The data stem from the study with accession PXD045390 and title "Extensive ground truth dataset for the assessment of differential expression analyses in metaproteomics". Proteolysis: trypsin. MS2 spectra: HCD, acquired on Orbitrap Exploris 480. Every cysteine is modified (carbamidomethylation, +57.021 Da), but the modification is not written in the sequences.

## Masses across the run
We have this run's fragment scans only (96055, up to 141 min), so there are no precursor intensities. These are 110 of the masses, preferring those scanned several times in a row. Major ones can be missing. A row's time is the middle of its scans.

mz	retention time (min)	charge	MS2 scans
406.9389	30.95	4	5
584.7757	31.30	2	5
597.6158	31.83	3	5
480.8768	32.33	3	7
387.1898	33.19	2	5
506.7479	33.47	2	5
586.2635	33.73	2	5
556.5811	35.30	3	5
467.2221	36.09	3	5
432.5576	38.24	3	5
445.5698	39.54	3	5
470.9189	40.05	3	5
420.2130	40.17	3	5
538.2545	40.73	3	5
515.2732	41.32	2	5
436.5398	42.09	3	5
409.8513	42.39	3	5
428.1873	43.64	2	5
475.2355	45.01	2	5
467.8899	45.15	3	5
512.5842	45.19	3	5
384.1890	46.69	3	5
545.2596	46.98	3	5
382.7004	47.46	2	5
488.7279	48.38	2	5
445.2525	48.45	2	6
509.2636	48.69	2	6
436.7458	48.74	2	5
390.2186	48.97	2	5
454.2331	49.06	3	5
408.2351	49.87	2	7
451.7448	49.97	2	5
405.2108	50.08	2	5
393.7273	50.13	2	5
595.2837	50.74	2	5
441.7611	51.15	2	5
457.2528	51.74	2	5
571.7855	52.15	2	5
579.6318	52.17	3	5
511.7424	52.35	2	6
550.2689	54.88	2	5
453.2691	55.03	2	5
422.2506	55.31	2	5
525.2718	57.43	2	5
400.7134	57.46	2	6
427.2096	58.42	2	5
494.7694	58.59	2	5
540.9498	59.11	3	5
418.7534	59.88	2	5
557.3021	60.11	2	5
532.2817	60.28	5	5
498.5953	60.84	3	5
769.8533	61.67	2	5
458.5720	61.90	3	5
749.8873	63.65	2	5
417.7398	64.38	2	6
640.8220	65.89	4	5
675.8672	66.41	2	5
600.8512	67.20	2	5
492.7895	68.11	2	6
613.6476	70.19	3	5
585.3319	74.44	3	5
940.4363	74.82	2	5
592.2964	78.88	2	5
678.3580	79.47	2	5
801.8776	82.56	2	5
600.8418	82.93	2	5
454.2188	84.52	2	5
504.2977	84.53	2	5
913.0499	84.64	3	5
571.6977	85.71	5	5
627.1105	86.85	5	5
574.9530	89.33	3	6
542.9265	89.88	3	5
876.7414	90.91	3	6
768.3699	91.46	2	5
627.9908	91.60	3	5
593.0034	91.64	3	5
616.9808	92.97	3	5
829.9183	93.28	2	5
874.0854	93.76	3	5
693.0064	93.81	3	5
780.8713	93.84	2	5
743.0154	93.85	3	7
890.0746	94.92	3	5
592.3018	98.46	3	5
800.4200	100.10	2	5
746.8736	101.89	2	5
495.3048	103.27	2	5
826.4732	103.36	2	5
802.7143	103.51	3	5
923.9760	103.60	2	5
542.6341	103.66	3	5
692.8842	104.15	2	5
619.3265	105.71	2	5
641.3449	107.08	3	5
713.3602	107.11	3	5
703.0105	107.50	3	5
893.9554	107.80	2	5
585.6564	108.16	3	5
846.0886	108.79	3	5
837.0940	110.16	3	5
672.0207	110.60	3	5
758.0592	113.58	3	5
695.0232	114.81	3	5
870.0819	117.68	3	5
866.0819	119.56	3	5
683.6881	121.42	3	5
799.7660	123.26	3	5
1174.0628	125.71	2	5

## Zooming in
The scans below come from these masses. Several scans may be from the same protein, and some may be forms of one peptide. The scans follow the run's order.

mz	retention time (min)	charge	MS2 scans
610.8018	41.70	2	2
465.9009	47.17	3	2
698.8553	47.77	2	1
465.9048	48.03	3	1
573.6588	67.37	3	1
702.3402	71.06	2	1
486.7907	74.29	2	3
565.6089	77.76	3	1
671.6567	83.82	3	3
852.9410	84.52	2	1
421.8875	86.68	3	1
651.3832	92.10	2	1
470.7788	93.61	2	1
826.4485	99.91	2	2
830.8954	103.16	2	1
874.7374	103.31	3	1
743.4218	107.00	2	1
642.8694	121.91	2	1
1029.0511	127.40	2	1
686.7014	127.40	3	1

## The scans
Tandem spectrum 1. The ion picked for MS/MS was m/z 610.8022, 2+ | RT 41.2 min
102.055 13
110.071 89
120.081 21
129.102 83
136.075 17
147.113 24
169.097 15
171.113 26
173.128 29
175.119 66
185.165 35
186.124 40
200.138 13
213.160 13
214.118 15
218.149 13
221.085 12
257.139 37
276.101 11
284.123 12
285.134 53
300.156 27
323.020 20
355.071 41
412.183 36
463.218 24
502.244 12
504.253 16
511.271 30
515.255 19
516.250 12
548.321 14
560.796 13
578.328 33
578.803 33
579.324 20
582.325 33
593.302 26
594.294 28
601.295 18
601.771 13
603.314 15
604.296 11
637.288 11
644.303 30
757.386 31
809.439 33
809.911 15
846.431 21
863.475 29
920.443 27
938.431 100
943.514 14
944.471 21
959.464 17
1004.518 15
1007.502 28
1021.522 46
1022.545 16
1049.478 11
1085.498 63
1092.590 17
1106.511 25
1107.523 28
Interpretation: IGEYIESGSHK as its M+1 isotope (99%)
Protein: Transmembrane ion channel protein (RL3997, Q1MC45, Rhizobium johnstonii)
Peak identities:
102.055 13 imm(E)
110.071 89 imm(H)
120.081 21 n/a
129.102 83 y1-18
136.075 17 imm(Y)
147.113 24 y1
169.097 15 n/a
171.113 26 b2
173.128 29 n/a
175.119 66 n/a
185.165 35 n/a
186.124 40 n/a
200.138 13 n/a
213.160 13 n/a
214.118 15 n/a
218.149 13 n/a
221.085 12 n/a
257.139 37 n/a
276.101 11 n/a
284.123 12 n/a
285.134 53 n/a
300.156 27 b3
323.020 20 n/a
355.071 41 n/a
412.183 36 n/a
463.218 24 b4
502.244 12 n/a
504.253 16 n/a
511.271 30 n/a
515.255 19 y5
516.250 12 y9-18^2
548.321 14 n/a
560.796 13 n/a
578.328 33 n/a
578.803 33 n/a
579.324 20 n/a
582.325 33 n/a
593.302 26 n/a
594.294 28 n/a
601.295 18 prec-18^2
601.771 13 n/a
603.314 15 n/a
604.296 11 n/a
637.288 11 n/a
644.303 30 y6
757.386 31 y7
809.439 33 n/a
809.911 15 n/a
846.431 21 n/a
863.475 29 n/a
920.443 27 y8
938.431 100 n/a
943.514 14 n/a
944.471 21 n/a
959.464 17 n/a
1004.518 15 n/a
1007.502 28 n/a
1021.522 46 n/a
1022.545 16 n/a
1049.478 11 y9
1085.498 63 n/a
1092.590 17 n/a
1106.511 25 y10
1107.523 28 y10 13C

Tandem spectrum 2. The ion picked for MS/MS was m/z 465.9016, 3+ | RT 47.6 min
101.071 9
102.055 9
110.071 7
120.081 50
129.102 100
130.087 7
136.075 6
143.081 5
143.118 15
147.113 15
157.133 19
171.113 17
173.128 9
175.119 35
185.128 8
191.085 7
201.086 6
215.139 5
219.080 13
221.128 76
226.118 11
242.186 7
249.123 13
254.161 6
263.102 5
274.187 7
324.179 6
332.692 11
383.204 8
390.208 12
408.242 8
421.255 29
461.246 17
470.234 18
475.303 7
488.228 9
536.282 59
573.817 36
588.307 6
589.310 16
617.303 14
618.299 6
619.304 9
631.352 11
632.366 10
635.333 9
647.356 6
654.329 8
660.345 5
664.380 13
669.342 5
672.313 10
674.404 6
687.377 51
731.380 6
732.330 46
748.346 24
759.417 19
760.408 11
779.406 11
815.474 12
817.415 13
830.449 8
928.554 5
Interpretation: RPESFDKDFVR (90%)
Protein: Phosphoribosylaminoimidazole-succinocarboxamide synthase (purC, Q1MCG9, Rhizobium johnstonii)
Peak identities:
101.071 9 n/a
102.055 9 imm(E)
110.071 7 n/a
120.081 50 imm(F)
129.102 100 n/a
130.087 7 n/a
136.075 6 n/a
143.081 5 n/a
143.118 15 n/a
147.113 15 n/a
157.133 19 n/a
171.113 17 n/a
173.128 9 n/a
175.119 35 y1
185.128 8 n/a
191.085 7 n/a
201.086 6 n/a
215.139 5 n/a
219.080 13 n/a
221.128 76 n/a
226.118 11 n/a
242.186 7 n/a
249.123 13 n/a
254.161 6 b2
263.102 5 n/a
274.187 7 y2
324.179 6 y5-17^2
332.692 11 y5^2
383.204 8 b3
390.208 12 y6^2
408.242 8 n/a
421.255 29 y3
461.246 17 n/a
470.234 18 b4
475.303 7 n/a
488.228 9 b8^2
536.282 59 y4
573.817 36 n/a
588.307 6 n/a
589.310 16 a5
617.303 14 b5
618.299 6 n/a
619.304 9 n/a
631.352 11 n/a
632.366 10 n/a
635.333 9 n/a
647.356 6 y5-17
654.329 8 n/a
660.345 5 n/a
664.380 13 y5
669.342 5 n/a
672.313 10 n/a
674.404 6 n/a
687.377 51 n/a
731.380 6 n/a
732.330 46 b6
748.346 24 n/a
759.417 19 n/a
760.408 11 n/a
779.406 11 y6
815.474 12 n/a
817.415 13 n/a
830.449 8 n/a
928.554 5 n/a

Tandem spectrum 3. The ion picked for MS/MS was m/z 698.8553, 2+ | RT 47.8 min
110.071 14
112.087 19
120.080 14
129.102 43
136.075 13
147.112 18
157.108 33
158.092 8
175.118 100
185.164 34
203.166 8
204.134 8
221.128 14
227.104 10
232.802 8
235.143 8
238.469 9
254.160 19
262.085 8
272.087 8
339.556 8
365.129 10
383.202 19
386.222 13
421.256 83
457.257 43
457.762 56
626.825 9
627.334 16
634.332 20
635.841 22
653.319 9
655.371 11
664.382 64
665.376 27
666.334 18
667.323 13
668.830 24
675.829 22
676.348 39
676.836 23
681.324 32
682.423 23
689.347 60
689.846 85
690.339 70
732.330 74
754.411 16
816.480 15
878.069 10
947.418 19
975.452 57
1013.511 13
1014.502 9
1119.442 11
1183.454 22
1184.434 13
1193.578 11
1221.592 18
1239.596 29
Interpretation: RPESFDKDFVR as its M+1 isotope (99%)
Protein: Phosphoribosylaminoimidazole-succinocarboxamide synthase (purC, Q1MCG9, Rhizobium johnstonii)
Peak identities:
110.071 14 n/a
112.087 19 imm(R-17)
120.080 14 imm(F)
129.102 43 n/a
136.075 13 n/a
147.112 18 n/a
157.108 33 y1-18
158.092 8 y1-17
175.118 100 y1
185.164 34 n/a
203.166 8 n/a
204.134 8 n/a
221.128 14 n/a
227.104 10 int. PE
232.802 8 n/a
235.143 8 n/a
238.469 9 n/a
254.160 19 b2
262.085 8 n/a
272.087 8 n/a
339.556 8 n/a
365.129 10 n/a
383.202 19 b3
386.222 13 n/a
421.256 83 y3
457.257 43 n/a
457.762 56 n/a
626.825 9 n/a
627.334 16 n/a
634.332 20 n/a
635.841 22 n/a
653.319 9 n/a
655.371 11 n/a
664.382 64 y5
665.376 27 n/a
666.334 18 n/a
667.323 13 n/a
668.830 24 n/a
675.829 22 n/a
676.348 39 n/a
676.836 23 n/a
681.324 32 n/a
682.423 23 n/a
689.347 60 prec-18^2
689.846 85 prec-17^2
690.339 70 n/a
732.330 74 b6
754.411 16 n/a
816.480 15 n/a
878.069 10 n/a
947.418 19 n/a
975.452 57 b8
1013.511 13 y8
1014.502 9 n/a
1119.442 11 n/a
1183.454 22 n/a
1184.434 13 n/a
1193.578 11 n/a
1221.592 18 b10
1239.596 29 y10

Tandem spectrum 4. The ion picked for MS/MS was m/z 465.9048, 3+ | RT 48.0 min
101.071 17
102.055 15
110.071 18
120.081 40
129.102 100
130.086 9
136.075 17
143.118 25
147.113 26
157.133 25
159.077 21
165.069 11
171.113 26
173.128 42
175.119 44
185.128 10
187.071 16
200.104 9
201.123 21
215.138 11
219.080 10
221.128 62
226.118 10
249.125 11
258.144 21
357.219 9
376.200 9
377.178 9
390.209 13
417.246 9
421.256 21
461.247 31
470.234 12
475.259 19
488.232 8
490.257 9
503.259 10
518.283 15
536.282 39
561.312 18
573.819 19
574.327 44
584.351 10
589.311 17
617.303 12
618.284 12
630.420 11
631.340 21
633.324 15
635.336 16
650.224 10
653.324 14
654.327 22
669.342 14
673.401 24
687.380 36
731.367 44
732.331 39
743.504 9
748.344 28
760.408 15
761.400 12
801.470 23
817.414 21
Same precursor as scan 2 and at about the same time. Shared peaks include that scan's b4, b5, b6, b8^2, y1, y3, y4 and y6^2.
Interpretation: RPESFDKDFVR (99%)
Protein: Phosphoribosylaminoimidazole-succinocarboxamide synthase (purC, Q1MCG9, Rhizobium johnstonii)
Peak identities:
101.071 17 n/a
102.055 15 imm(E)
110.071 18 n/a
120.081 40 imm(F)
129.102 100 n/a
130.086 9 n/a
136.075 17 n/a
143.118 25 n/a
147.113 26 n/a
157.133 25 n/a
159.077 21 n/a
165.069 11 n/a
171.113 26 n/a
173.128 42 n/a
175.119 44 y1
185.128 10 n/a
187.071 16 n/a
200.104 9 n/a
201.123 21 n/a
215.138 11 n/a
219.080 10 n/a
221.128 62 n/a
226.118 10 n/a
249.125 11 n/a
258.144 21 n/a
357.219 9 n/a
376.200 9 n/a
377.178 9 n/a
390.209 13 y6^2
417.246 9 n/a
421.256 21 y3
461.247 31 n/a
470.234 12 b4
475.259 19 n/a
488.232 8 b8^2
490.257 9 n/a
503.259 10 n/a
518.283 15 n/a
536.282 39 y4
561.312 18 n/a
573.819 19 n/a
574.327 44 n/a
584.351 10 n/a
589.311 17 a5
617.303 12 b5
618.284 12 n/a
630.420 11 n/a
631.340 21 n/a
633.324 15 n/a
635.336 16 n/a
650.224 10 n/a
653.324 14 n/a
654.327 22 n/a
669.342 14 n/a
673.401 24 n/a
687.380 36 n/a
731.367 44 n/a
732.331 39 b6
743.504 9 n/a
748.344 28 n/a
760.408 15 n/a
761.400 12 y6-18
801.470 23 n/a
817.414 21 n/a

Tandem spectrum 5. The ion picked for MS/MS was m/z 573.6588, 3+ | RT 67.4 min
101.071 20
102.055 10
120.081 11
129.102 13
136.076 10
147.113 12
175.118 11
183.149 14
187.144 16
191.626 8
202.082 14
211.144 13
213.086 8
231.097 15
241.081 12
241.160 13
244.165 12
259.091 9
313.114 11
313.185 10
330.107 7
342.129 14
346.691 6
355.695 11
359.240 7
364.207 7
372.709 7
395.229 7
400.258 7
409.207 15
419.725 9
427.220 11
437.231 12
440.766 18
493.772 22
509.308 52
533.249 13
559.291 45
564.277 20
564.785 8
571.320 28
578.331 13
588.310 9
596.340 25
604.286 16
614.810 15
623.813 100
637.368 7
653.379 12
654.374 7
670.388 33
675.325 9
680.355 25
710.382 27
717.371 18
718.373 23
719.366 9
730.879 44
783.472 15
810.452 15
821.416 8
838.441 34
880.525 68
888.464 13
Interpretation: no reliable match

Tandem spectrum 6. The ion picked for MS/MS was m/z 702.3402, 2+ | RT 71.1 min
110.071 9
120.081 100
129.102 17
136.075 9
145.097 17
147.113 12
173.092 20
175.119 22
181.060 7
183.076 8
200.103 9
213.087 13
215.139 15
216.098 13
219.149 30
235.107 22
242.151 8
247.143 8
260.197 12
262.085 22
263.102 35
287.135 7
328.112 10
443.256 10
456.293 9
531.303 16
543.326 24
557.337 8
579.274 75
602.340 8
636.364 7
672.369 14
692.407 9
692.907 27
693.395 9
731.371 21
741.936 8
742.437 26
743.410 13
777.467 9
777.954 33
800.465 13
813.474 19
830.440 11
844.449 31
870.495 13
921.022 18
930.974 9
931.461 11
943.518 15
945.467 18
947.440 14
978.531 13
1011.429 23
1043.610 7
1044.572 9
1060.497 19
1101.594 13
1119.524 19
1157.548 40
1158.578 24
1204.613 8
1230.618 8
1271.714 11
Interpretation: FVPDDSGETPLAR (99%)
Protein: Phosphoribosylaminoimidazole-succinocarboxamide synthase (purC, Q1MCG9, Rhizobium johnstonii)
Peak identities:
110.071 9 n/a
120.081 100 imm(F)
129.102 17 n/a
136.075 9 n/a
145.097 17 n/a
147.113 12 n/a
173.092 20 n/a
175.119 22 y1
181.060 7 n/a
183.076 8 n/a
200.103 9 n/a
213.087 13 n/a
215.139 15 n/a
216.098 13 n/a
219.149 30 a2
235.107 22 n/a
242.151 8 n/a
247.143 8 b2
260.197 12 n/a
262.085 22 n/a
263.102 35 n/a
287.135 7 n/a
328.112 10 int. PDD
443.256 10 n/a
456.293 9 y4
531.303 16 n/a
543.326 24 n/a
557.337 8 y5
579.274 75 y11^2
602.340 8 n/a
636.364 7 n/a
672.369 14 n/a
692.407 9 n/a
692.907 27 n/a
693.395 9 n/a
731.371 21 n/a
741.936 8 n/a
742.437 26 n/a
743.410 13 y7
777.467 9 n/a
777.954 33 n/a
800.465 13 n/a
813.474 19 n/a
830.440 11 y8
844.449 31 n/a
870.495 13 n/a
921.022 18 n/a
930.974 9 n/a
931.461 11 n/a
943.518 15 n/a
945.467 18 y9
947.440 14 n/a
978.531 13 n/a
1011.429 23 n/a
1043.610 7 n/a
1044.572 9 n/a
1060.497 19 y10
1101.594 13 n/a
1119.524 19 n/a
1157.548 40 y11
1158.578 24 n/a
1204.613 8 n/a
1230.618 8 n/a
1271.714 11 n/a

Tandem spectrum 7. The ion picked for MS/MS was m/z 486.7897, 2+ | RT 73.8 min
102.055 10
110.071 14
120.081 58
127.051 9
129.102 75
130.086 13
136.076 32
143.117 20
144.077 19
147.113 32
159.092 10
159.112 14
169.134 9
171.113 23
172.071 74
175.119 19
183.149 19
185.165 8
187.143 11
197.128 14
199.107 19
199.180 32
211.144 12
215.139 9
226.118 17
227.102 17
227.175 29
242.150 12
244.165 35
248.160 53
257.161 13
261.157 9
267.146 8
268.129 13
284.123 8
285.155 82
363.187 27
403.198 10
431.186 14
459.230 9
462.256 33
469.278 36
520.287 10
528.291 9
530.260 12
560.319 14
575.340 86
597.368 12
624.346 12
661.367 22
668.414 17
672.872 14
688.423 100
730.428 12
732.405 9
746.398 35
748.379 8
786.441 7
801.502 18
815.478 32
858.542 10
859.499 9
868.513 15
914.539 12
Interpretation: NGLILVDTK (99%)
Protein: Phosphoribosylaminoimidazole-succinocarboxamide synthase (purC, Q1MCG9, Rhizobium johnstonii)
Peak identities:
102.055 10 n/a
110.071 14 n/a
120.081 58 n/a
127.051 9 n/a
129.102 75 y1-18
130.086 13 y1-17
136.076 32 n/a
143.117 20 n/a
144.077 19 a2
147.113 32 y1
159.092 10 n/a
159.112 14 n/a
169.134 9 n/a
171.113 23 n/a
172.071 74 b2
175.119 19 n/a
183.149 19 n/a
185.165 8 n/a
187.143 11 n/a
197.128 14 n/a
199.107 19 n/a
199.180 32 n/a
211.144 12 n/a
215.139 9 n/a
226.118 17 n/a
227.102 17 n/a
227.175 29 n/a
242.150 12 n/a
244.165 35 n/a
248.160 53 y2
257.161 13 a3
261.157 9 n/a
267.146 8 b3-18
268.129 13 b3-17
284.123 8 n/a
285.155 82 b3
363.187 27 y3
403.198 10 n/a
431.186 14 n/a
459.230 9 n/a
462.256 33 y4
469.278 36 n/a
520.287 10 n/a
528.291 9 n/a
530.260 12 n/a
560.319 14 n/a
575.340 86 y5
597.368 12 n/a
624.346 12 n/a
661.367 22 n/a
668.414 17 n/a
672.872 14 n/a
688.423 100 y6
730.428 12 n/a
732.405 9 n/a
746.398 35 n/a
748.379 8 n/a
786.441 7 n/a
801.502 18 y7
815.478 32 n/a
858.542 10 n/a
859.499 9 n/a
868.513 15 n/a
914.539 12 n/a

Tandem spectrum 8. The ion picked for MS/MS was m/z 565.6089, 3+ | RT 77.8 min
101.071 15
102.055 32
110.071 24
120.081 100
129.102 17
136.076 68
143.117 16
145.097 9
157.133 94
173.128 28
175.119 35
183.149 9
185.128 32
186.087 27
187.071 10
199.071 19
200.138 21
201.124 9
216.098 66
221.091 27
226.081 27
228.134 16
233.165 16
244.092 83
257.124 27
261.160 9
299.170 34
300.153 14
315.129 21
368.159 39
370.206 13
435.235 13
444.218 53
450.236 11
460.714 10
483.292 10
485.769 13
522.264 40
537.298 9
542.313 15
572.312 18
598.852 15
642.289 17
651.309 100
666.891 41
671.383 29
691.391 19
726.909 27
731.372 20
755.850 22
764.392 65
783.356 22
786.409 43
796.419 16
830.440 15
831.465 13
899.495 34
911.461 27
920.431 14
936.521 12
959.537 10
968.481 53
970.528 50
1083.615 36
Interpretation: AINLFSEHGFESSTR (99%)
Protein: TetR family transcriptional regulator (pRL80035, Q1M9H3, Rhizobium johnstonii)
Peak identities:
101.071 15 n/a
102.055 32 imm(E)
110.071 24 imm(H)
120.081 100 imm(F)
129.102 17 n/a
136.076 68 n/a
143.117 16 n/a
145.097 9 n/a
157.133 94 a2
173.128 28 n/a
175.119 35 y1
183.149 9 n/a
185.128 32 b2
186.087 27 n/a
187.071 10 n/a
199.071 19 n/a
200.138 21 n/a
201.124 9 n/a
216.098 66 n/a
221.091 27 n/a
226.081 27 n/a
228.134 16 n/a
233.165 16 n/a
244.092 83 n/a
257.124 27 n/a
261.160 9 n/a
299.170 34 b3
300.153 14 n/a
315.129 21 n/a
368.159 39 n/a
370.206 13 n/a
435.235 13 n/a
444.218 53 n/a
450.236 11 y4
460.714 10 y8^2
483.292 10 n/a
485.769 13 n/a
522.264 40 n/a
537.298 9 n/a
542.313 15 n/a
572.312 18 n/a
598.852 15 n/a
642.289 17 y11^2
651.309 100 n/a
666.891 41 n/a
671.383 29 n/a
691.391 19 n/a
726.909 27 n/a
731.372 20 n/a
755.850 22 y13^2
764.392 65 n/a
783.356 22 y7
786.409 43 n/a
796.419 16 n/a
830.440 15 n/a
831.465 13 n/a
899.495 34 n/a
911.461 27 n/a
920.431 14 y8
936.521 12 n/a
959.537 10 n/a
968.481 53 n/a
970.528 50 n/a
1083.615 36 n/a
Further peaks fit a co-eluting peptide: NEAGQILALDVKPGDR, charge 3, m/z 565.97; its peaks: b2 (244.092); b3 (315.129); y4 (444.218); y5 (572.312); y6 (671.383); y7 (786.409); y8 (899.495); y9 (970.528); y10 (1083.615)

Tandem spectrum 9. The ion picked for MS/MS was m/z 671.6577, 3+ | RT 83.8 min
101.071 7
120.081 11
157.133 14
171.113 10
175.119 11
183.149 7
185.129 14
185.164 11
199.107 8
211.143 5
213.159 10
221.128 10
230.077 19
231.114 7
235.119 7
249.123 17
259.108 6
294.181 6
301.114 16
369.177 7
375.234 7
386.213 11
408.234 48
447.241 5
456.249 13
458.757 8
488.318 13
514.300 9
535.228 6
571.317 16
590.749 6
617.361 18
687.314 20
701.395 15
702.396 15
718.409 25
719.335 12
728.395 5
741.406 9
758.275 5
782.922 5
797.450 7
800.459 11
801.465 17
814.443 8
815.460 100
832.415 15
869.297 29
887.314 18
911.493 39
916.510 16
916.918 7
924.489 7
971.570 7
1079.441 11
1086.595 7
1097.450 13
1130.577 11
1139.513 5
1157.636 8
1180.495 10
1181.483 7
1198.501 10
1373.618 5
Interpretation: EFDGGHDEPLTPTEIVTR (99%)
Protein: Phosphoribosylaminoimidazole-succinocarboxamide synthase (purC, Q1MCG9, Rhizobium johnstonii)
Peak identities:
101.071 7 n/a
120.081 11 imm(F)
157.133 14 n/a
171.113 10 int. TP-28
175.119 11 y1
183.149 7 int. PL-28
185.129 14 n/a
185.164 11 int. IV-28
199.107 8 int. TP
211.143 5 int. PL
213.159 10 int. IV
221.128 10 n/a
230.077 19 int. DGG
231.114 7 n/a
235.119 7 n/a
249.123 17 a2
259.108 6 b2-18
294.181 6 n/a
301.114 16 n/a
369.177 7 n/a
375.234 7 y3
386.213 11 n/a
408.234 48 y7^2
447.241 5 n/a
456.249 13 n/a
458.757 8 y8^2
488.318 13 y4
514.300 9 n/a
535.228 6 n/a
571.317 16 n/a
590.749 6 b11-18^2
617.361 18 y5
687.314 20 n/a
701.395 15 n/a
702.396 15 n/a
718.409 25 y6
719.335 12 n/a
728.395 5 n/a
741.406 9 n/a
758.275 5 b7
782.922 5 n/a
797.450 7 y7-18
800.459 11 n/a
801.465 17 n/a
814.443 8 n/a
815.460 100 y7
832.415 15 n/a
869.297 29 b8-18
887.314 18 b8
911.493 39 n/a
916.510 16 y8
916.918 7 n/a
924.489 7 n/a
971.570 7 n/a
1079.441 11 b10-18
1086.595 7 n/a
1097.450 13 b10
1130.577 11 n/a
1139.513 5 n/a
1157.636 8 n/a
1180.495 10 b11-18
1181.483 7 n/a
1198.501 10 b11
1373.618 5 n/a

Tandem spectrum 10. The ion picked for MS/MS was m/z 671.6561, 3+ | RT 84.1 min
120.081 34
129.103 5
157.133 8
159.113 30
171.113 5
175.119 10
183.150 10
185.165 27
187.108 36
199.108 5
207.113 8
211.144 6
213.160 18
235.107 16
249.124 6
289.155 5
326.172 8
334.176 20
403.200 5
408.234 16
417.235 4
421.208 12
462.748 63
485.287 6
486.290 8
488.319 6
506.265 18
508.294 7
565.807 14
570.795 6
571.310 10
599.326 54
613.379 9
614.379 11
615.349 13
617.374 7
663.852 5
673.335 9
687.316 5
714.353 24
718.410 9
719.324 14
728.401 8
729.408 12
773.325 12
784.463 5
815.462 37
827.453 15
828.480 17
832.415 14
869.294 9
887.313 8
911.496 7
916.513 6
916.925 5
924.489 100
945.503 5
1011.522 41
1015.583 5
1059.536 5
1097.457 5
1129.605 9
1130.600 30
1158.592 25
Same precursor as scan 9 and at about the same time. Shared peaks include that scan's b8, b10, y1, y4, y6, y7, y7^2 and y8.
Interpretation: EFDGGHDEPLTPTEIVTR (90%)
Protein: Phosphoribosylaminoimidazole-succinocarboxamide synthase (purC, Q1MCG9, Rhizobium johnstonii)
Peak identities:
120.081 34 imm(F)
129.103 5 n/a
157.133 8 n/a
159.113 30 n/a
171.113 5 n/a
175.119 10 y1
183.150 10 n/a
185.165 27 n/a
187.108 36 n/a
199.108 5 n/a
207.113 8 n/a
211.144 6 n/a
213.160 18 n/a
235.107 16 n/a
249.124 6 a2
289.155 5 n/a
326.172 8 n/a
334.176 20 n/a
403.200 5 n/a
408.234 16 y7^2
417.235 4 n/a
421.208 12 n/a
462.748 63 n/a
485.287 6 n/a
486.290 8 n/a
488.319 6 y4
506.265 18 n/a
508.294 7 n/a
565.807 14 n/a
570.795 6 n/a
571.310 10 n/a
599.326 54 n/a
613.379 9 n/a
614.379 11 n/a
615.349 13 n/a
617.374 7 n/a
663.852 5 n/a
673.335 9 n/a
687.316 5 n/a
714.353 24 n/a
718.410 9 y6
719.324 14 n/a
728.401 8 n/a
729.408 12 n/a
773.325 12 n/a
784.463 5 n/a
815.462 37 y7
827.453 15 n/a
828.480 17 n/a
832.415 14 n/a
869.294 9 n/a
887.313 8 b8
911.496 7 n/a
916.513 6 y8
916.925 5 n/a
924.489 100 n/a
945.503 5 n/a
1011.522 41 n/a
1015.583 5 n/a
1059.536 5 n/a
1097.457 5 b10
1129.605 9 n/a
1130.600 30 n/a
1158.592 25 n/a

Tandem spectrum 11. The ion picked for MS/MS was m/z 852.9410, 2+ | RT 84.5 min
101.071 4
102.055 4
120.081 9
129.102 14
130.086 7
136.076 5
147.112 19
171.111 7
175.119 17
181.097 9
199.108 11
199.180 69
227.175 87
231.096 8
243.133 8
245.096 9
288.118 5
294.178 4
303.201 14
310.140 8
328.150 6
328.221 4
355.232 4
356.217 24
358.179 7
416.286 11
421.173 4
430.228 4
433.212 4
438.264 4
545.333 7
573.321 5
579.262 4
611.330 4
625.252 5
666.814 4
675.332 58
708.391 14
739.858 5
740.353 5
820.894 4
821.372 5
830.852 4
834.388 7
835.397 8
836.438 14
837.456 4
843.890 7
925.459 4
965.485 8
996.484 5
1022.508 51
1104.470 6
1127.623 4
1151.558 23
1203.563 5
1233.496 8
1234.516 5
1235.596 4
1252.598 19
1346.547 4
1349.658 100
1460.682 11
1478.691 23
Interpretation: ILEPTEGEQYELGVK (99%)
Protein: Outer membrane siderophore receptor (fhuA2, Q1M4D8, Rhizobium johnstonii)
Peak identities:
101.071 4 imm(Q)
102.055 4 imm(E)
120.081 9 n/a
129.102 14 y1-18
130.086 7 y1-17
136.076 5 imm(Y)
147.112 19 y1
171.111 7 int. LG
175.119 17 n/a
181.097 9 int. PT-18
199.108 11 int. PT
199.180 69 a2
227.175 87 b2
231.096 8 int. TE
243.133 8 int. LE
245.096 9 n/a
288.118 5 int. TEG
294.178 4 n/a
303.201 14 y3
310.140 8 int. EPT-18
328.150 6 int. EPT
328.221 4 a3
355.232 4 n/a
356.217 24 b3
358.179 7 n/a
416.286 11 y4
421.173 4 int. EQY
430.228 4 n/a
433.212 4 n/a
438.264 4 n/a
545.333 7 y5
573.321 5 n/a
579.262 4 n/a
611.330 4 n/a
625.252 5 n/a
666.814 4 y12-17^2
675.332 58 y12^2
708.391 14 y6
739.858 5 y13^2
740.353 5 y13^2 13C
820.894 4 n/a
821.372 5 n/a
830.852 4 n/a
834.388 7 n/a
835.397 8 n/a
836.438 14 y7
837.456 4 n/a
843.890 7 n/a
925.459 4 n/a
965.485 8 y8
996.484 5 n/a
1022.508 51 y9
1104.470 6 n/a
1127.623 4 n/a
1151.558 23 y10
1203.563 5 n/a
1233.496 8 n/a
1234.516 5 n/a
1235.596 4 y11-17
1252.598 19 y11
1346.547 4 n/a
1349.658 100 y12
1460.682 11 y13-18
1478.691 23 y13

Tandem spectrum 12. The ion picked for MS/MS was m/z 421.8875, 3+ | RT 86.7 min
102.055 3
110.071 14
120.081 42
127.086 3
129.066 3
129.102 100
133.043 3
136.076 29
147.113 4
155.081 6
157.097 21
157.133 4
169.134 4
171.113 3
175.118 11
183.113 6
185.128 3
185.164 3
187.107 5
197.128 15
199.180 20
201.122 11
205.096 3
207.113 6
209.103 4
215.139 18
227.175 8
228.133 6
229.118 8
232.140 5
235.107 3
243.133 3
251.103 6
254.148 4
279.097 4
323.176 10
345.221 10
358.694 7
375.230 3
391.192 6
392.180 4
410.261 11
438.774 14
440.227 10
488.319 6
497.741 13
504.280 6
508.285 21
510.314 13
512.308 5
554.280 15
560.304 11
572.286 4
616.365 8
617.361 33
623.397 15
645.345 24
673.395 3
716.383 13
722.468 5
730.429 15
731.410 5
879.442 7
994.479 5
Interpretation: GVLDYAHYLGR (99%)
Protein: Xylose isomerase-like TIM barrel domain-containing protein (pRL120031, Q1M572, Rhizobium johnstonii)
Peak identities:
102.055 3 n/a
110.071 14 imm(H)
120.081 42 n/a
127.086 3 n/a
129.066 3 n/a
129.102 100 a2
133.043 3 n/a
136.076 29 imm(Y)
147.113 4 n/a
155.081 6 n/a
157.097 21 b2
157.133 4 n/a
169.134 4 n/a
171.113 3 int. LG
175.118 11 y1
183.113 6 n/a
185.128 3 n/a
185.164 3 n/a
187.107 5 n/a
197.128 15 n/a
199.180 20 n/a
201.122 11 int. LD-28
205.096 3 n/a
207.113 6 int. YA-28
209.103 4 int. AH
215.139 18 n/a
227.175 8 n/a
228.133 6 n/a
229.118 8 int. LD
232.140 5 y2
235.107 3 int. YA
243.133 3 n/a
251.103 6 int. DY-28
254.148 4 n/a
279.097 4 int. DY
323.176 10 y5^2
345.221 10 y3
358.694 7 y6^2
375.230 3 n/a
391.192 6 n/a
392.180 4 int. LDY
410.261 11 n/a
438.774 14 n/a
440.227 10 y7^2
488.319 6 n/a
497.741 13 y8^2
504.280 6 n/a
508.285 21 y4
510.314 13 n/a
512.308 5 n/a
554.280 15 y9^2
560.304 11 n/a
572.286 4 n/a
616.365 8 n/a
617.361 33 n/a
623.397 15 n/a
645.345 24 y5
673.395 3 n/a
716.383 13 y6
722.468 5 n/a
730.429 15 n/a
731.410 5 n/a
879.442 7 y7
994.479 5 y8

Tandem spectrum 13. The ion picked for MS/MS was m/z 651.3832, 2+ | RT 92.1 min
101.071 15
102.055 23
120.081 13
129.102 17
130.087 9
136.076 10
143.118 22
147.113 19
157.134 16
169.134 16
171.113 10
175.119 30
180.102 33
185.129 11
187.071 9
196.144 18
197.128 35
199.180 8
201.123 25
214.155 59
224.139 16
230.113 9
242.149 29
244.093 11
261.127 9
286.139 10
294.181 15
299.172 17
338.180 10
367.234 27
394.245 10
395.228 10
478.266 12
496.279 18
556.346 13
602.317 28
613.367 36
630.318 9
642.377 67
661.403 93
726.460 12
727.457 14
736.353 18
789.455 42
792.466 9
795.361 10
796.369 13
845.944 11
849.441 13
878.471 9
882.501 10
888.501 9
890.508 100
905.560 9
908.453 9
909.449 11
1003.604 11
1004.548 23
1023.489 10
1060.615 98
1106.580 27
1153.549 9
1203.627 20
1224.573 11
Interpretation: QLGITQPLLYR (99%)
Protein: TetR family transcriptional regulator (pRL80035, Q1M9H3, Rhizobium johnstonii)
Peak identities:
101.071 15 a1
102.055 23 n/a
120.081 13 n/a
129.102 17 n/a
130.087 9 n/a
136.076 10 imm(Y)
143.118 22 int. LG-28
147.113 19 n/a
157.134 16 n/a
169.134 16 n/a
171.113 10 int. LG
175.119 30 y1
180.102 33 n/a
185.129 11 n/a
187.071 9 n/a
196.144 18 n/a
197.128 35 n/a
199.180 8 n/a
201.123 25 n/a
214.155 59 a2
224.139 16 b2-18
230.113 9 int. TQ
242.149 29 b2
244.093 11 n/a
261.127 9 n/a
286.139 10 n/a
294.181 15 n/a
299.172 17 b3
338.180 10 y2
367.234 27 n/a
394.245 10 b4-18
395.228 10 y6^2
478.266 12 n/a
496.279 18 b5-17
556.346 13 n/a
602.317 28 n/a
613.367 36 n/a
630.318 9 n/a
642.377 67 prec-18^2
661.403 93 y5
726.460 12 n/a
727.457 14 n/a
736.353 18 n/a
789.455 42 y6
792.466 9 n/a
795.361 10 n/a
796.369 13 n/a
845.944 11 n/a
849.441 13 n/a
878.471 9 n/a
882.501 10 n/a
888.501 9 n/a
890.508 100 y7
905.560 9 n/a
908.453 9 n/a
909.449 11 n/a
1003.604 11 y8
1004.548 23 n/a
1023.489 10 n/a
1060.615 98 y9
1106.580 27 n/a
1153.549 9 n/a
1203.627 20 n/a
1224.573 11 n/a

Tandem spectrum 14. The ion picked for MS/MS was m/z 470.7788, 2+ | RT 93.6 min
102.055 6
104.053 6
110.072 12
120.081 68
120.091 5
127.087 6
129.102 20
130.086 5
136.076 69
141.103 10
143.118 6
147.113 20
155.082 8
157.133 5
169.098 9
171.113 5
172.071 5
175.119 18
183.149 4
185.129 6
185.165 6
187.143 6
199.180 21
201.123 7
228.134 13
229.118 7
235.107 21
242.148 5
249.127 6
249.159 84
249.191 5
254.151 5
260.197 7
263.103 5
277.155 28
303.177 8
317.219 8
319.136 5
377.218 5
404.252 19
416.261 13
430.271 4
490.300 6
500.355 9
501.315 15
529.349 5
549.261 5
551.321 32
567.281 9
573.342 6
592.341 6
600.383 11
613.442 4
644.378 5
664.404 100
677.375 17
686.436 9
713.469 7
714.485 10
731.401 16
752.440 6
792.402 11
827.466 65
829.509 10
Interpretation: IYLFSGLK (99%)
Protein: TetR family transcriptional regulator (pRL80035, Q1M9H3, Rhizobium johnstonii)
Peak identities:
102.055 6 n/a
104.053 6 n/a
110.072 12 n/a
120.081 68 imm(F)
120.091 5 n/a
127.087 6 n/a
129.102 20 y1-18
130.086 5 y1-17
136.076 69 imm(Y)
141.103 10 n/a
143.118 6 int. GL-28
147.113 20 y1
155.082 8 n/a
157.133 5 n/a
169.098 9 n/a
171.113 5 int. GL
172.071 5 n/a
175.119 18 n/a
183.149 4 n/a
185.129 6 n/a
185.165 6 n/a
187.143 6 n/a
199.180 21 n/a
201.123 7 n/a
228.134 13 n/a
229.118 7 n/a
235.107 21 int. FS
242.148 5 n/a
249.127 6 n/a
249.159 84 a2
249.191 5 n/a
254.151 5 n/a
260.197 7 y2
263.103 5 n/a
277.155 28 b2
303.177 8 n/a
317.219 8 y3
319.136 5 n/a
377.218 5 n/a
404.252 19 y4
416.261 13 n/a
430.271 4 n/a
490.300 6 n/a
500.355 9 n/a
501.315 15 n/a
529.349 5 n/a
549.261 5 n/a
551.321 32 y5
567.281 9 n/a
573.342 6 n/a
592.341 6 n/a
600.383 11 n/a
613.442 4 n/a
644.378 5 n/a
664.404 100 y6
677.375 17 n/a
686.436 9 n/a
713.469 7 n/a
714.485 10 n/a
731.401 16 n/a
752.440 6 n/a
792.402 11 n/a
827.466 65 y7
829.509 10 n/a

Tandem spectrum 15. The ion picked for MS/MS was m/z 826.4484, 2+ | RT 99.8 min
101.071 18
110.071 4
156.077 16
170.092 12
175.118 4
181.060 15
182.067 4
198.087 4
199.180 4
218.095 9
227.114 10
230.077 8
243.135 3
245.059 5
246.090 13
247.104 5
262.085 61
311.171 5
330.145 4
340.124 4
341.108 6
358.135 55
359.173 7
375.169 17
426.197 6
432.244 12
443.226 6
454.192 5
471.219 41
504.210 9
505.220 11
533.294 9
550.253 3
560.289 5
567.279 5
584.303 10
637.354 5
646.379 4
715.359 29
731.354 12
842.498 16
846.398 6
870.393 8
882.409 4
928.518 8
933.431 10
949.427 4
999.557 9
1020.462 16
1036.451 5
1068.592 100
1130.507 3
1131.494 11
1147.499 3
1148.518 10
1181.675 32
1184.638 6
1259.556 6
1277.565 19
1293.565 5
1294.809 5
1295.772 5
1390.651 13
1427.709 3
Interpretation: DNQILPEPVITPTSK (99%)
Protein: Phosphoribosylaminoimidazole-succinocarboxamide synthase (purC, Q1MCG9, Rhizobium johnstonii)
Peak identities:
101.071 18 imm(Q)
110.071 4 n/a
156.077 16 n/a
170.092 12 n/a
175.118 4 n/a
181.060 15 n/a
182.067 4 n/a
198.087 4 n/a
199.180 4 n/a
218.095 9 n/a
227.114 10 n/a
230.077 8 b2
243.135 3 n/a
245.059 5 n/a
246.090 13 n/a
247.104 5 n/a
262.085 61 n/a
311.171 5 n/a
330.145 4 n/a
340.124 4 b3-18
341.108 6 b3-17
358.135 55 b3
359.173 7 n/a
375.169 17 n/a
426.197 6 n/a
432.244 12 y4
443.226 6 a4
454.192 5 b4-17
471.219 41 b4
504.210 9 n/a
505.220 11 n/a
533.294 9 y5
550.253 3 n/a
560.289 5 n/a
567.279 5 b5-17
584.303 10 b5
637.354 5 int. PEPVIT
646.379 4 y6
715.359 29 n/a
731.354 12 n/a
842.498 16 y8
846.398 6 n/a
870.393 8 n/a
882.409 4 n/a
928.518 8 n/a
933.431 10 n/a
949.427 4 n/a
999.557 9 n/a
1020.462 16 n/a
1036.451 5 n/a
1068.592 100 y10
1130.507 3 n/a
1131.494 11 n/a
1147.499 3 n/a
1148.518 10 n/a
1181.675 32 y11
1184.638 6 n/a
1259.556 6 n/a
1277.565 19 n/a
1293.565 5 n/a
1294.809 5 n/a
1295.772 5 n/a
1390.651 13 n/a
1427.709 3 n/a
Further peaks fit a co-eluting peptide: NM(ox)IEQSSMPIFMAH, charge 2, m/z 826.37; its peaks: y1 (156.077); y2 (227.114); b2 (262.085); b3 (375.169); b4 (504.210); y4 (505.220); y6 (715.359); y7 (846.398); y8 (933.431); y9 (1020.462); y10 (1148.518); y11 (1277.565); y12 (1390.651)

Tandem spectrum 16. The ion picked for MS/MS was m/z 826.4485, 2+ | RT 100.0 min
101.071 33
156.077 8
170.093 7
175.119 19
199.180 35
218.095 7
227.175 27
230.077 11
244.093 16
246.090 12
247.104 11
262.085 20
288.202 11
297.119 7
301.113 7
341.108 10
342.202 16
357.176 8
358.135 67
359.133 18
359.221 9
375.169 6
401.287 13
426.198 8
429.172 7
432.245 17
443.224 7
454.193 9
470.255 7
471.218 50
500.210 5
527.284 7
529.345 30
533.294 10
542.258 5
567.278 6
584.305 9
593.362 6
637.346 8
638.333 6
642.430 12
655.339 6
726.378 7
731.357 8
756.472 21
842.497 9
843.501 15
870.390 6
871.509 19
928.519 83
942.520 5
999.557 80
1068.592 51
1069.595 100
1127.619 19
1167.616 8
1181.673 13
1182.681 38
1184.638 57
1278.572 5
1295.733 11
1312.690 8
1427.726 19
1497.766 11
The same precursor as scan 15 and at about the same time. Shared peaks include scan 15's b3, b4, b5, y4, y5, y8, y10 and y11.
Interpretation: DNQILPEPVITPTSK (99%)
Protein: Phosphoribosylaminoimidazole-succinocarboxamide synthase (purC, Q1MCG9, Rhizobium johnstonii)
Peak identities:
101.071 33 imm(Q)
156.077 8 n/a
170.093 7 n/a
175.119 19 n/a
199.180 35 n/a
218.095 7 n/a
227.175 27 n/a
230.077 11 b2
244.093 16 n/a
246.090 12 n/a
247.104 11 n/a
262.085 20 n/a
288.202 11 n/a
297.119 7 n/a
301.113 7 n/a
341.108 10 b3-17
342.202 16 n/a
357.176 8 n/a
358.135 67 b3
359.133 18 n/a
359.221 9 n/a
375.169 6 n/a
401.287 13 n/a
426.198 8 n/a
429.172 7 n/a
432.245 17 y4
443.224 7 a4
454.193 9 b4-17
470.255 7 n/a
471.218 50 b4
500.210 5 n/a
527.284 7 n/a
529.345 30 n/a
533.294 10 y5
542.258 5 n/a
567.278 6 b5-17
584.305 9 b5
593.362 6 n/a
637.346 8 n/a
638.333 6 n/a
642.430 12 n/a
655.339 6 n/a
726.378 7 n/a
731.357 8 n/a
756.472 21 n/a
842.497 9 y8
843.501 15 n/a
870.390 6 n/a
871.509 19 n/a
928.519 83 n/a
942.520 5 n/a
999.557 80 n/a
1068.592 51 y10
1069.595 100 n/a
1127.619 19 n/a
1167.616 8 n/a
1181.673 13 y11
1182.681 38 n/a
1184.638 57 n/a
1278.572 5 n/a
1295.733 11 n/a
1312.690 8 n/a
1427.726 19 n/a
1497.766 11 n/a

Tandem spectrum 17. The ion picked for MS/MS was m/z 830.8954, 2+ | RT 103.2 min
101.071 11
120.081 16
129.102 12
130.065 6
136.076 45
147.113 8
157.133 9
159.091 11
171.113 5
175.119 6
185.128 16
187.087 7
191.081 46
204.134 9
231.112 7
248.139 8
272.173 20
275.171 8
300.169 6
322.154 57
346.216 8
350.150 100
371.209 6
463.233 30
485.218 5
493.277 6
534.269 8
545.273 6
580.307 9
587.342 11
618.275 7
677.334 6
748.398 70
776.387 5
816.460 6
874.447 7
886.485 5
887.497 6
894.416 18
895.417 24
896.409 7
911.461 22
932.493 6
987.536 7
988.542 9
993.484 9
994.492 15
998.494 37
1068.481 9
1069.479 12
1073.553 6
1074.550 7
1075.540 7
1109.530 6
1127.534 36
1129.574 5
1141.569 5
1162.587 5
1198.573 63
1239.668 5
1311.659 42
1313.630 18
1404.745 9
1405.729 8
Interpretation: YWLAESYPASFAAGK (90%)
Protein: Phosphoribosylaminoimidazole-succinocarboxamide synthase (purC, Q1MCG9, Rhizobium johnstonii)
Peak identities:
101.071 11 n/a
120.081 16 imm(F)
129.102 12 y1-18
130.065 6 n/a
136.076 45 imm(Y)
147.113 8 y1
157.133 9 int. LA-28
159.091 11 imm(W)
171.113 5 n/a
175.119 6 n/a
185.128 16 int. LA
187.087 7 n/a
191.081 46 n/a
204.134 9 y2
231.112 7 n/a
248.139 8 n/a
272.173 20 n/a
275.171 8 y3
300.169 6 int. WL
322.154 57 a2
346.216 8 n/a
350.150 100 b2
371.209 6 int. WLA
463.233 30 b3
485.218 5 n/a
493.277 6 y5
534.269 8 b4
545.273 6 int. PASFAA
580.307 9 y6
587.342 11 n/a
618.275 7 n/a
677.334 6 n/a
748.398 70 y8
776.387 5 n/a
816.460 6 n/a
874.447 7 n/a
886.485 5 n/a
887.497 6 n/a
894.416 18 n/a
895.417 24 n/a
896.409 7 n/a
911.461 22 y9
932.493 6 n/a
987.536 7 n/a
988.542 9 n/a
993.484 9 n/a
994.492 15 n/a
998.494 37 y10
1068.481 9 n/a
1069.479 12 n/a
1073.553 6 n/a
1074.550 7 n/a
1075.540 7 n/a
1109.530 6 y11-18
1127.534 36 y11
1129.574 5 n/a
1141.569 5 n/a
1162.587 5 n/a
1198.573 63 y12
1239.668 5 n/a
1311.659 42 y13
1313.630 18 n/a
1404.745 9 n/a
1405.729 8 n/a

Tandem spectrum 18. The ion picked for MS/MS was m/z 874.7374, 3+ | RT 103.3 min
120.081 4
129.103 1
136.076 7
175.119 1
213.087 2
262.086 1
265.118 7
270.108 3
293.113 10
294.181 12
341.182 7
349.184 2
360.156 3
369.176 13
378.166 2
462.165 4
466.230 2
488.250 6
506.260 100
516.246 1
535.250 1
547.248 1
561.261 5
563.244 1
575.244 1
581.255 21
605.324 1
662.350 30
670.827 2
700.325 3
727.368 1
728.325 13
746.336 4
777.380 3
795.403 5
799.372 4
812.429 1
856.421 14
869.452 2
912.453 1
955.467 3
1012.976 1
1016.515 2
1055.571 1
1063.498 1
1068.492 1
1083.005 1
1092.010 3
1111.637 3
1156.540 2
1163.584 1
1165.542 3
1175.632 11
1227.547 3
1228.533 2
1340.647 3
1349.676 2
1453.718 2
Interpretation: YEFGTDGDGNIILADEIHTPDSSR (99%)
Protein: Phosphoribosylaminoimidazole-succinocarboxamide synthase (purC, Q1MCG9, Rhizobium johnstonii)
Peak identities:
120.081 4 imm(F)
129.103 1 n/a
136.076 7 imm(Y)
175.119 1 y1
213.087 2 n/a
262.086 1 n/a
265.118 7 a2
270.108 3 n/a
293.113 10 b2
294.181 12 n/a
341.182 7 n/a
349.184 2 y3
360.156 3 n/a
369.176 13 n/a
378.166 2 n/a
462.165 4 n/a
466.230 2 n/a
488.250 6 n/a
506.260 100 n/a
516.246 1 n/a
535.250 1 n/a
547.248 1 n/a
561.261 5 y5
563.244 1 n/a
575.244 1 n/a
581.255 21 n/a
605.324 1 n/a
662.350 30 n/a
670.827 2 y12^2
700.325 3 n/a
727.368 1 y13^2
728.325 13 n/a
746.336 4 n/a
777.380 3 n/a
795.403 5 n/a
799.372 4 y7
812.429 1 n/a
856.421 14 n/a
869.452 2 y16^2
912.453 1 y8
955.467 3 y18^2
1012.976 1 y19^2
1016.515 2 n/a
1055.571 1 n/a
1063.498 1 y20^2
1068.492 1 n/a
1083.005 1 y21-18^2
1092.010 3 y21^2
1111.637 3 n/a
1156.540 2 y10
1163.584 1 n/a
1165.542 3 y22^2
1175.632 11 n/a
1227.547 3 y11
1228.533 2 n/a
1340.647 3 y12
1349.676 2 n/a
1453.718 2 y13

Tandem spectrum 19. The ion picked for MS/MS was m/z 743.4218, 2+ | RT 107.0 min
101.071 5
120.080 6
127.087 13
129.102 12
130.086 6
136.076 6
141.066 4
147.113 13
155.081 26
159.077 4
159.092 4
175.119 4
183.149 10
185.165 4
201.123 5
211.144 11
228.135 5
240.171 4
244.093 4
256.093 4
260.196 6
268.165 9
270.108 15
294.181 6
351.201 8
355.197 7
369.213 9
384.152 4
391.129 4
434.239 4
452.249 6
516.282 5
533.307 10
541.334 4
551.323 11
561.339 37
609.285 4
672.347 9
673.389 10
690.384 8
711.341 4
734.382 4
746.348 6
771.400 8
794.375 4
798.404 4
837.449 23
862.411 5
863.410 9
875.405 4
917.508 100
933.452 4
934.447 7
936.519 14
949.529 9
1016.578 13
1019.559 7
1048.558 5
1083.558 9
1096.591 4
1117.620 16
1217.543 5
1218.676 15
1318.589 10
Interpretation: GPLTTVPFGELGAVK (99%)
Protein: Transmembrane ion channel protein (RL3997, Q1MC45, Rhizobium johnstonii)
Peak identities:
101.071 5 n/a
120.080 6 imm(F)
127.087 13 a2
129.102 12 y1-18
130.086 6 y1-17
136.076 6 n/a
141.066 4 n/a
147.113 13 y1
155.081 26 b2
159.077 4 n/a
159.092 4 n/a
175.119 4 n/a
183.149 10 int. PL-28
185.165 4 n/a
201.123 5 int. TV
211.144 11 int. PL
228.135 5 int. GAV
240.171 4 a3
244.093 4 n/a
256.093 4 n/a
260.196 6 n/a
268.165 9 b3
270.108 15 n/a
294.181 6 n/a
351.201 8 b4-18
355.197 7 n/a
369.213 9 b4
384.152 4 n/a
391.129 4 n/a
434.239 4 n/a
452.249 6 b5-18
516.282 5 n/a
533.307 10 n/a
541.334 4 n/a
551.323 11 b6-18
561.339 37 n/a
609.285 4 n/a
672.347 9 n/a
673.389 10 y7
690.384 8 n/a
711.341 4 n/a
734.382 4 n/a
746.348 6 n/a
771.400 8 n/a
794.375 4 n/a
798.404 4 n/a
837.449 23 n/a
862.411 5 n/a
863.410 9 n/a
875.405 4 n/a
917.508 100 y9
933.452 4 n/a
934.447 7 n/a
936.519 14 n/a
949.529 9 n/a
1016.578 13 y10
1019.559 7 n/a
1048.558 5 n/a
1083.558 9 n/a
1096.591 4 n/a
1117.620 16 y11
1217.543 5 n/a
1218.676 15 y12
1318.589 10 n/a
Further peaks fit a co-eluting peptide: GTDGAM(ox)VFEPGFLK, charge 2, m/z 742.86; its peaks: b2 (159.077); y2 (260.196); y5 (561.339); y6 (690.384); y7 (837.449); y8 (936.519); y9 (1083.558)

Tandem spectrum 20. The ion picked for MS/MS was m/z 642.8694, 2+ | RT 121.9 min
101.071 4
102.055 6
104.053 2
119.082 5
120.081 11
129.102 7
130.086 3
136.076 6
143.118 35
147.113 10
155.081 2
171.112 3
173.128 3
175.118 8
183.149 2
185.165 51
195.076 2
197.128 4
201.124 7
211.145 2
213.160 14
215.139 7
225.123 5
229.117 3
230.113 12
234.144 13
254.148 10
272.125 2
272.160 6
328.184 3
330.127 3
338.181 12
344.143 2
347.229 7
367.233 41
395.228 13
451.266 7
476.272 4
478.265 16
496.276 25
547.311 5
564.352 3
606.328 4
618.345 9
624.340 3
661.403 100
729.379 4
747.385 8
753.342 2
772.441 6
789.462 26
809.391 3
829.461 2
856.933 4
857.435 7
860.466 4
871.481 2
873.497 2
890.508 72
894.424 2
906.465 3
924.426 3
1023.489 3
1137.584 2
Relative to scan 13, this peptide measures about 17.03 Da lighter. The peaks in common include scan 13's y1, y2, y5, y6 and y7. Shifted by that mass: scan 13's b2 to 225.123.
Interpretation: (pyro)-QLGITQPLLYR (99%)
Protein: TetR family transcriptional regulator (pRL80035, Q1M9H3, Rhizobium johnstonii)
Peak identities:
101.071 4 imm(Q)
102.055 6 n/a
104.053 2 n/a
119.082 5 n/a
120.081 11 n/a
129.102 7 n/a
130.086 3 n/a
136.076 6 imm(Y)
143.118 35 int. LG-28
147.113 10 n/a
155.081 2 n/a
171.112 3 int. LG
173.128 3 n/a
175.118 8 y1
183.149 2 int. PL-28
185.165 51 n/a
195.076 2 n/a
197.128 4 a2
201.124 7 n/a
211.145 2 int. PL
213.160 14 n/a
215.139 7 int. IT
225.123 5 b2
229.117 3 n/a
230.113 12 int. TQ
234.144 13 n/a
254.148 10 a3
272.125 2 n/a
272.160 6 int. GIT
328.184 3 n/a
330.127 3 n/a
338.181 12 y2
344.143 2 n/a
347.229 7 n/a
367.233 41 a4
395.228 13 b4
451.266 7 y3
476.272 4 n/a
478.265 16 b5-18
496.276 25 b5
547.311 5 n/a
564.352 3 y4
606.328 4 b6-18
618.345 9 n/a
624.340 3 b6
661.403 100 y5
729.379 4 n/a
747.385 8 n/a
753.342 2 n/a
772.441 6 y6-17
789.462 26 y6
809.391 3 n/a
829.461 2 n/a
856.933 4 n/a
857.435 7 n/a
860.466 4 n/a
871.481 2 n/a
873.497 2 n/a
890.508 72 y7
894.424 2 n/a
906.465 3 n/a
924.426 3 n/a
1023.489 3 n/a
1137.584 2 n/a

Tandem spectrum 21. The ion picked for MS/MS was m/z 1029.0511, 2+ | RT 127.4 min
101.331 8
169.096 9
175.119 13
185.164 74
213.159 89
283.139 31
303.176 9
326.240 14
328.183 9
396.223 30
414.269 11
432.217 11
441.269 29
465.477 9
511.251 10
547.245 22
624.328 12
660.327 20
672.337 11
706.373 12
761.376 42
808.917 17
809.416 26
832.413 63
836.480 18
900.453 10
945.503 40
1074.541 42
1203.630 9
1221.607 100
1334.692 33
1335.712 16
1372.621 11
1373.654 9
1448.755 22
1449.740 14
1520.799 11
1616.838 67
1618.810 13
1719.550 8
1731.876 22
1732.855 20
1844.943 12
Interpretation: IVLDPANLFEIATLDEQR (50%); IVLDPANLFELATLDEQR (50%)
I/L variants: identical fragment masses.
Protein: Xylose isomerase-like TIM barrel domain-containing protein (pRL120031, Q1M572, Rhizobium johnstonii)
Peak identities, assuming the first:
101.331 8 n/a
169.096 9 int. PA
175.119 13 y1
185.164 74 a2
213.159 89 b2
283.139 31 int. PAN
303.176 9 y2
326.240 14 b3
328.183 9 int. VLD
396.223 30 int. PANL
414.269 11 n/a
432.217 11 y3
441.269 29 b4
465.477 9 n/a
511.251 10 n/a
547.245 22 y4
624.328 12 n/a
660.327 20 y5
672.337 11 int. PANLFE
706.373 12 b7-17
761.376 42 y6
808.917 17 y14^2
809.416 26 y14^2 13C
832.413 63 y7
836.480 18 b8
900.453 10 n/a
945.503 40 y8
1074.541 42 y9
1203.630 9 n/a
1221.607 100 y10
1334.692 33 y11
1335.712 16 n/a
1372.621 11 n/a
1373.654 9 n/a
1448.755 22 n/a
1449.740 14 n/a
1520.799 11 n/a
1616.838 67 y14
1618.810 13 n/a
1719.550 8 n/a
1731.876 22 n/a
1732.855 20 n/a
1844.943 12 y16

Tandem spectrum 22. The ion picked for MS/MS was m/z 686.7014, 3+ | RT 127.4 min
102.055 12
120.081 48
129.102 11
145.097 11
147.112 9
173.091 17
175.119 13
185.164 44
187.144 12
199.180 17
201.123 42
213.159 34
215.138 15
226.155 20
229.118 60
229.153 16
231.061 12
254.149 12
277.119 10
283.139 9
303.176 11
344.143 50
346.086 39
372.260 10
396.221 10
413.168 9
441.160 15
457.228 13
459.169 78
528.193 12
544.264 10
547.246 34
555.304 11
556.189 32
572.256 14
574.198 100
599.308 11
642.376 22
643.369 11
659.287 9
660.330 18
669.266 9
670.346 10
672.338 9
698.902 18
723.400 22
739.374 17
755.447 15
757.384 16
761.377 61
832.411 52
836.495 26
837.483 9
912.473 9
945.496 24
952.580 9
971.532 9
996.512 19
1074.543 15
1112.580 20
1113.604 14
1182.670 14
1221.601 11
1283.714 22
Interpretation: IVLDPANLFEIATLDEQR as its M+1 isotope (50%); IVLDPANLFELATLDEQR as its M+1 isotope (50%)
I/L variants: identical fragment masses.
Protein: Xylose isomerase-like TIM barrel domain-containing protein (pRL120031, Q1M572, Rhizobium johnstonii)
Peak identities, assuming the first:
102.055 12 imm(E)
120.081 48 imm(F)
129.102 11 n/a
145.097 11 n/a
147.112 9 n/a
173.091 17 n/a
175.119 13 y1
185.164 44 a2
187.144 12 n/a
199.180 17 n/a
201.123 42 n/a
213.159 34 b2
215.138 15 n/a
226.155 20 n/a
229.118 60 n/a
229.153 16 n/a
231.061 12 n/a
254.149 12 n/a
277.119 10 n/a
283.139 9 int. PAN
303.176 11 y2
344.143 50 n/a
346.086 39 n/a
372.260 10 n/a
396.221 10 int. PANL
413.168 9 n/a
441.160 15 n/a
457.228 13 n/a
459.169 78 n/a
528.193 12 n/a
544.264 10 n/a
547.246 34 y4
555.304 11 n/a
556.189 32 n/a
572.256 14 n/a
574.198 100 n/a
599.308 11 n/a
642.376 22 n/a
643.369 11 n/a
659.287 9 n/a
660.330 18 y5
669.266 9 n/a
670.346 10 n/a
672.338 9 int. PANLFE
698.902 18 n/a
723.400 22 b7
739.374 17 n/a
755.447 15 n/a
757.384 16 n/a
761.377 61 y6
832.411 52 y7
836.495 26 b8
837.483 9 n/a
912.473 9 n/a
945.496 24 y8
952.580 9 n/a
971.532 9 n/a
996.512 19 n/a
1074.543 15 y9
1112.580 20 n/a
1113.604 14 n/a
1182.670 14 n/a
1221.601 11 y10
1283.714 22 n/a

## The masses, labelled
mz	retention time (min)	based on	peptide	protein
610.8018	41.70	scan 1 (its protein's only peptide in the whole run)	IGEYIESGSHK as its M+1 isotope	Transmembrane ion channel protein (Q1MC45) (rests on one peptide)
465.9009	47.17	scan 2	RPESFDKDFVR	purC
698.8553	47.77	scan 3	RPESFDKDFVR as its M+1 isotope	purC
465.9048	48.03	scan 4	RPESFDKDFVR	purC
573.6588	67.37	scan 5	not assigned	-
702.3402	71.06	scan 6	FVPDDSGETPLAR	purC
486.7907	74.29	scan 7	NGLILVDTK	purC
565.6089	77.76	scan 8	AINLFSEHGFESSTR	TetR family transcriptional regulator (Q1M9H3)
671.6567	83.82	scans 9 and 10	EFDGGHDEPLTPTEIVTR	purC
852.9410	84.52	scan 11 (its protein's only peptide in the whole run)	ILEPTEGEQYELGVK	fhuA2 (rests on one peptide)
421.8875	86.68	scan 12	GVLDYAHYLGR	Xylose isomerase-like TIM barrel domain-containing protein (Q1M572)
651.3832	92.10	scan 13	QLGITQPLLYR	TetR family transcriptional regulator (Q1M9H3)
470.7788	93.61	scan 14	IYLFSGLK	TetR family transcriptional regulator (Q1M9H3)
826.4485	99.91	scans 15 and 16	DNQILPEPVITPTSK	purC
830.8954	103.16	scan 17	YWLAESYPASFAAGK	purC
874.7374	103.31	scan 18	YEFGTDGDGNIILADEIHTPDSSR	purC
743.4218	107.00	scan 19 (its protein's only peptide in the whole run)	GPLTTVPFGELGAVK	Transmembrane ion channel protein (Q1MC45) (rests on one peptide)
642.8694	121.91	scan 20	(pyro)-QLGITQPLLYR	TetR family transcriptional regulator (Q1M9H3)
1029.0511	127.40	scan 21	IVLDPANLFEIATLDEQR (I or L uncertain)	Xylose isomerase-like TIM barrel domain-containing protein (Q1M572)
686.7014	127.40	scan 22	IVLDPANLFEIATLDEQR as its M+1 isotope (I or L uncertain)	Xylose isomerase-like TIM barrel domain-containing protein (Q1M572)

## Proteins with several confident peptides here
- Scans 1 and 19: 2 peptides of Transmembrane ion channel protein (RL3997, Q1MC45, Rhizobium johnstonii). These scans cover residues 565-575 and 593-607 of its 738 residues.
- Scans 2, 3, 4, 6, 7, 9, 10, 15, 16, 17 and 18: 7 peptides of Phosphoribosylaminoimidazole-succinocarboxamide synthase (purC, Q1MCG9, Rhizobium johnstonii). These scans cover residues 132-164, 193-251 and 292-304 of its 314 residues.
- Scans 8, 13, 14 and 20: 3 peptides of TetR family transcriptional regulator (pRL80035, Q1M9H3, Rhizobium johnstonii). These scans cover residues 40-54, 59-69 and 128-135 of its 238 residues.
- Scans 12, 21 and 22: 2 peptides of Xylose isomerase-like TIM barrel domain-containing protein (pRL120031, Q1M572, Rhizobium johnstonii). These scans cover residues 180-197 and 231-241 of its 281 residues.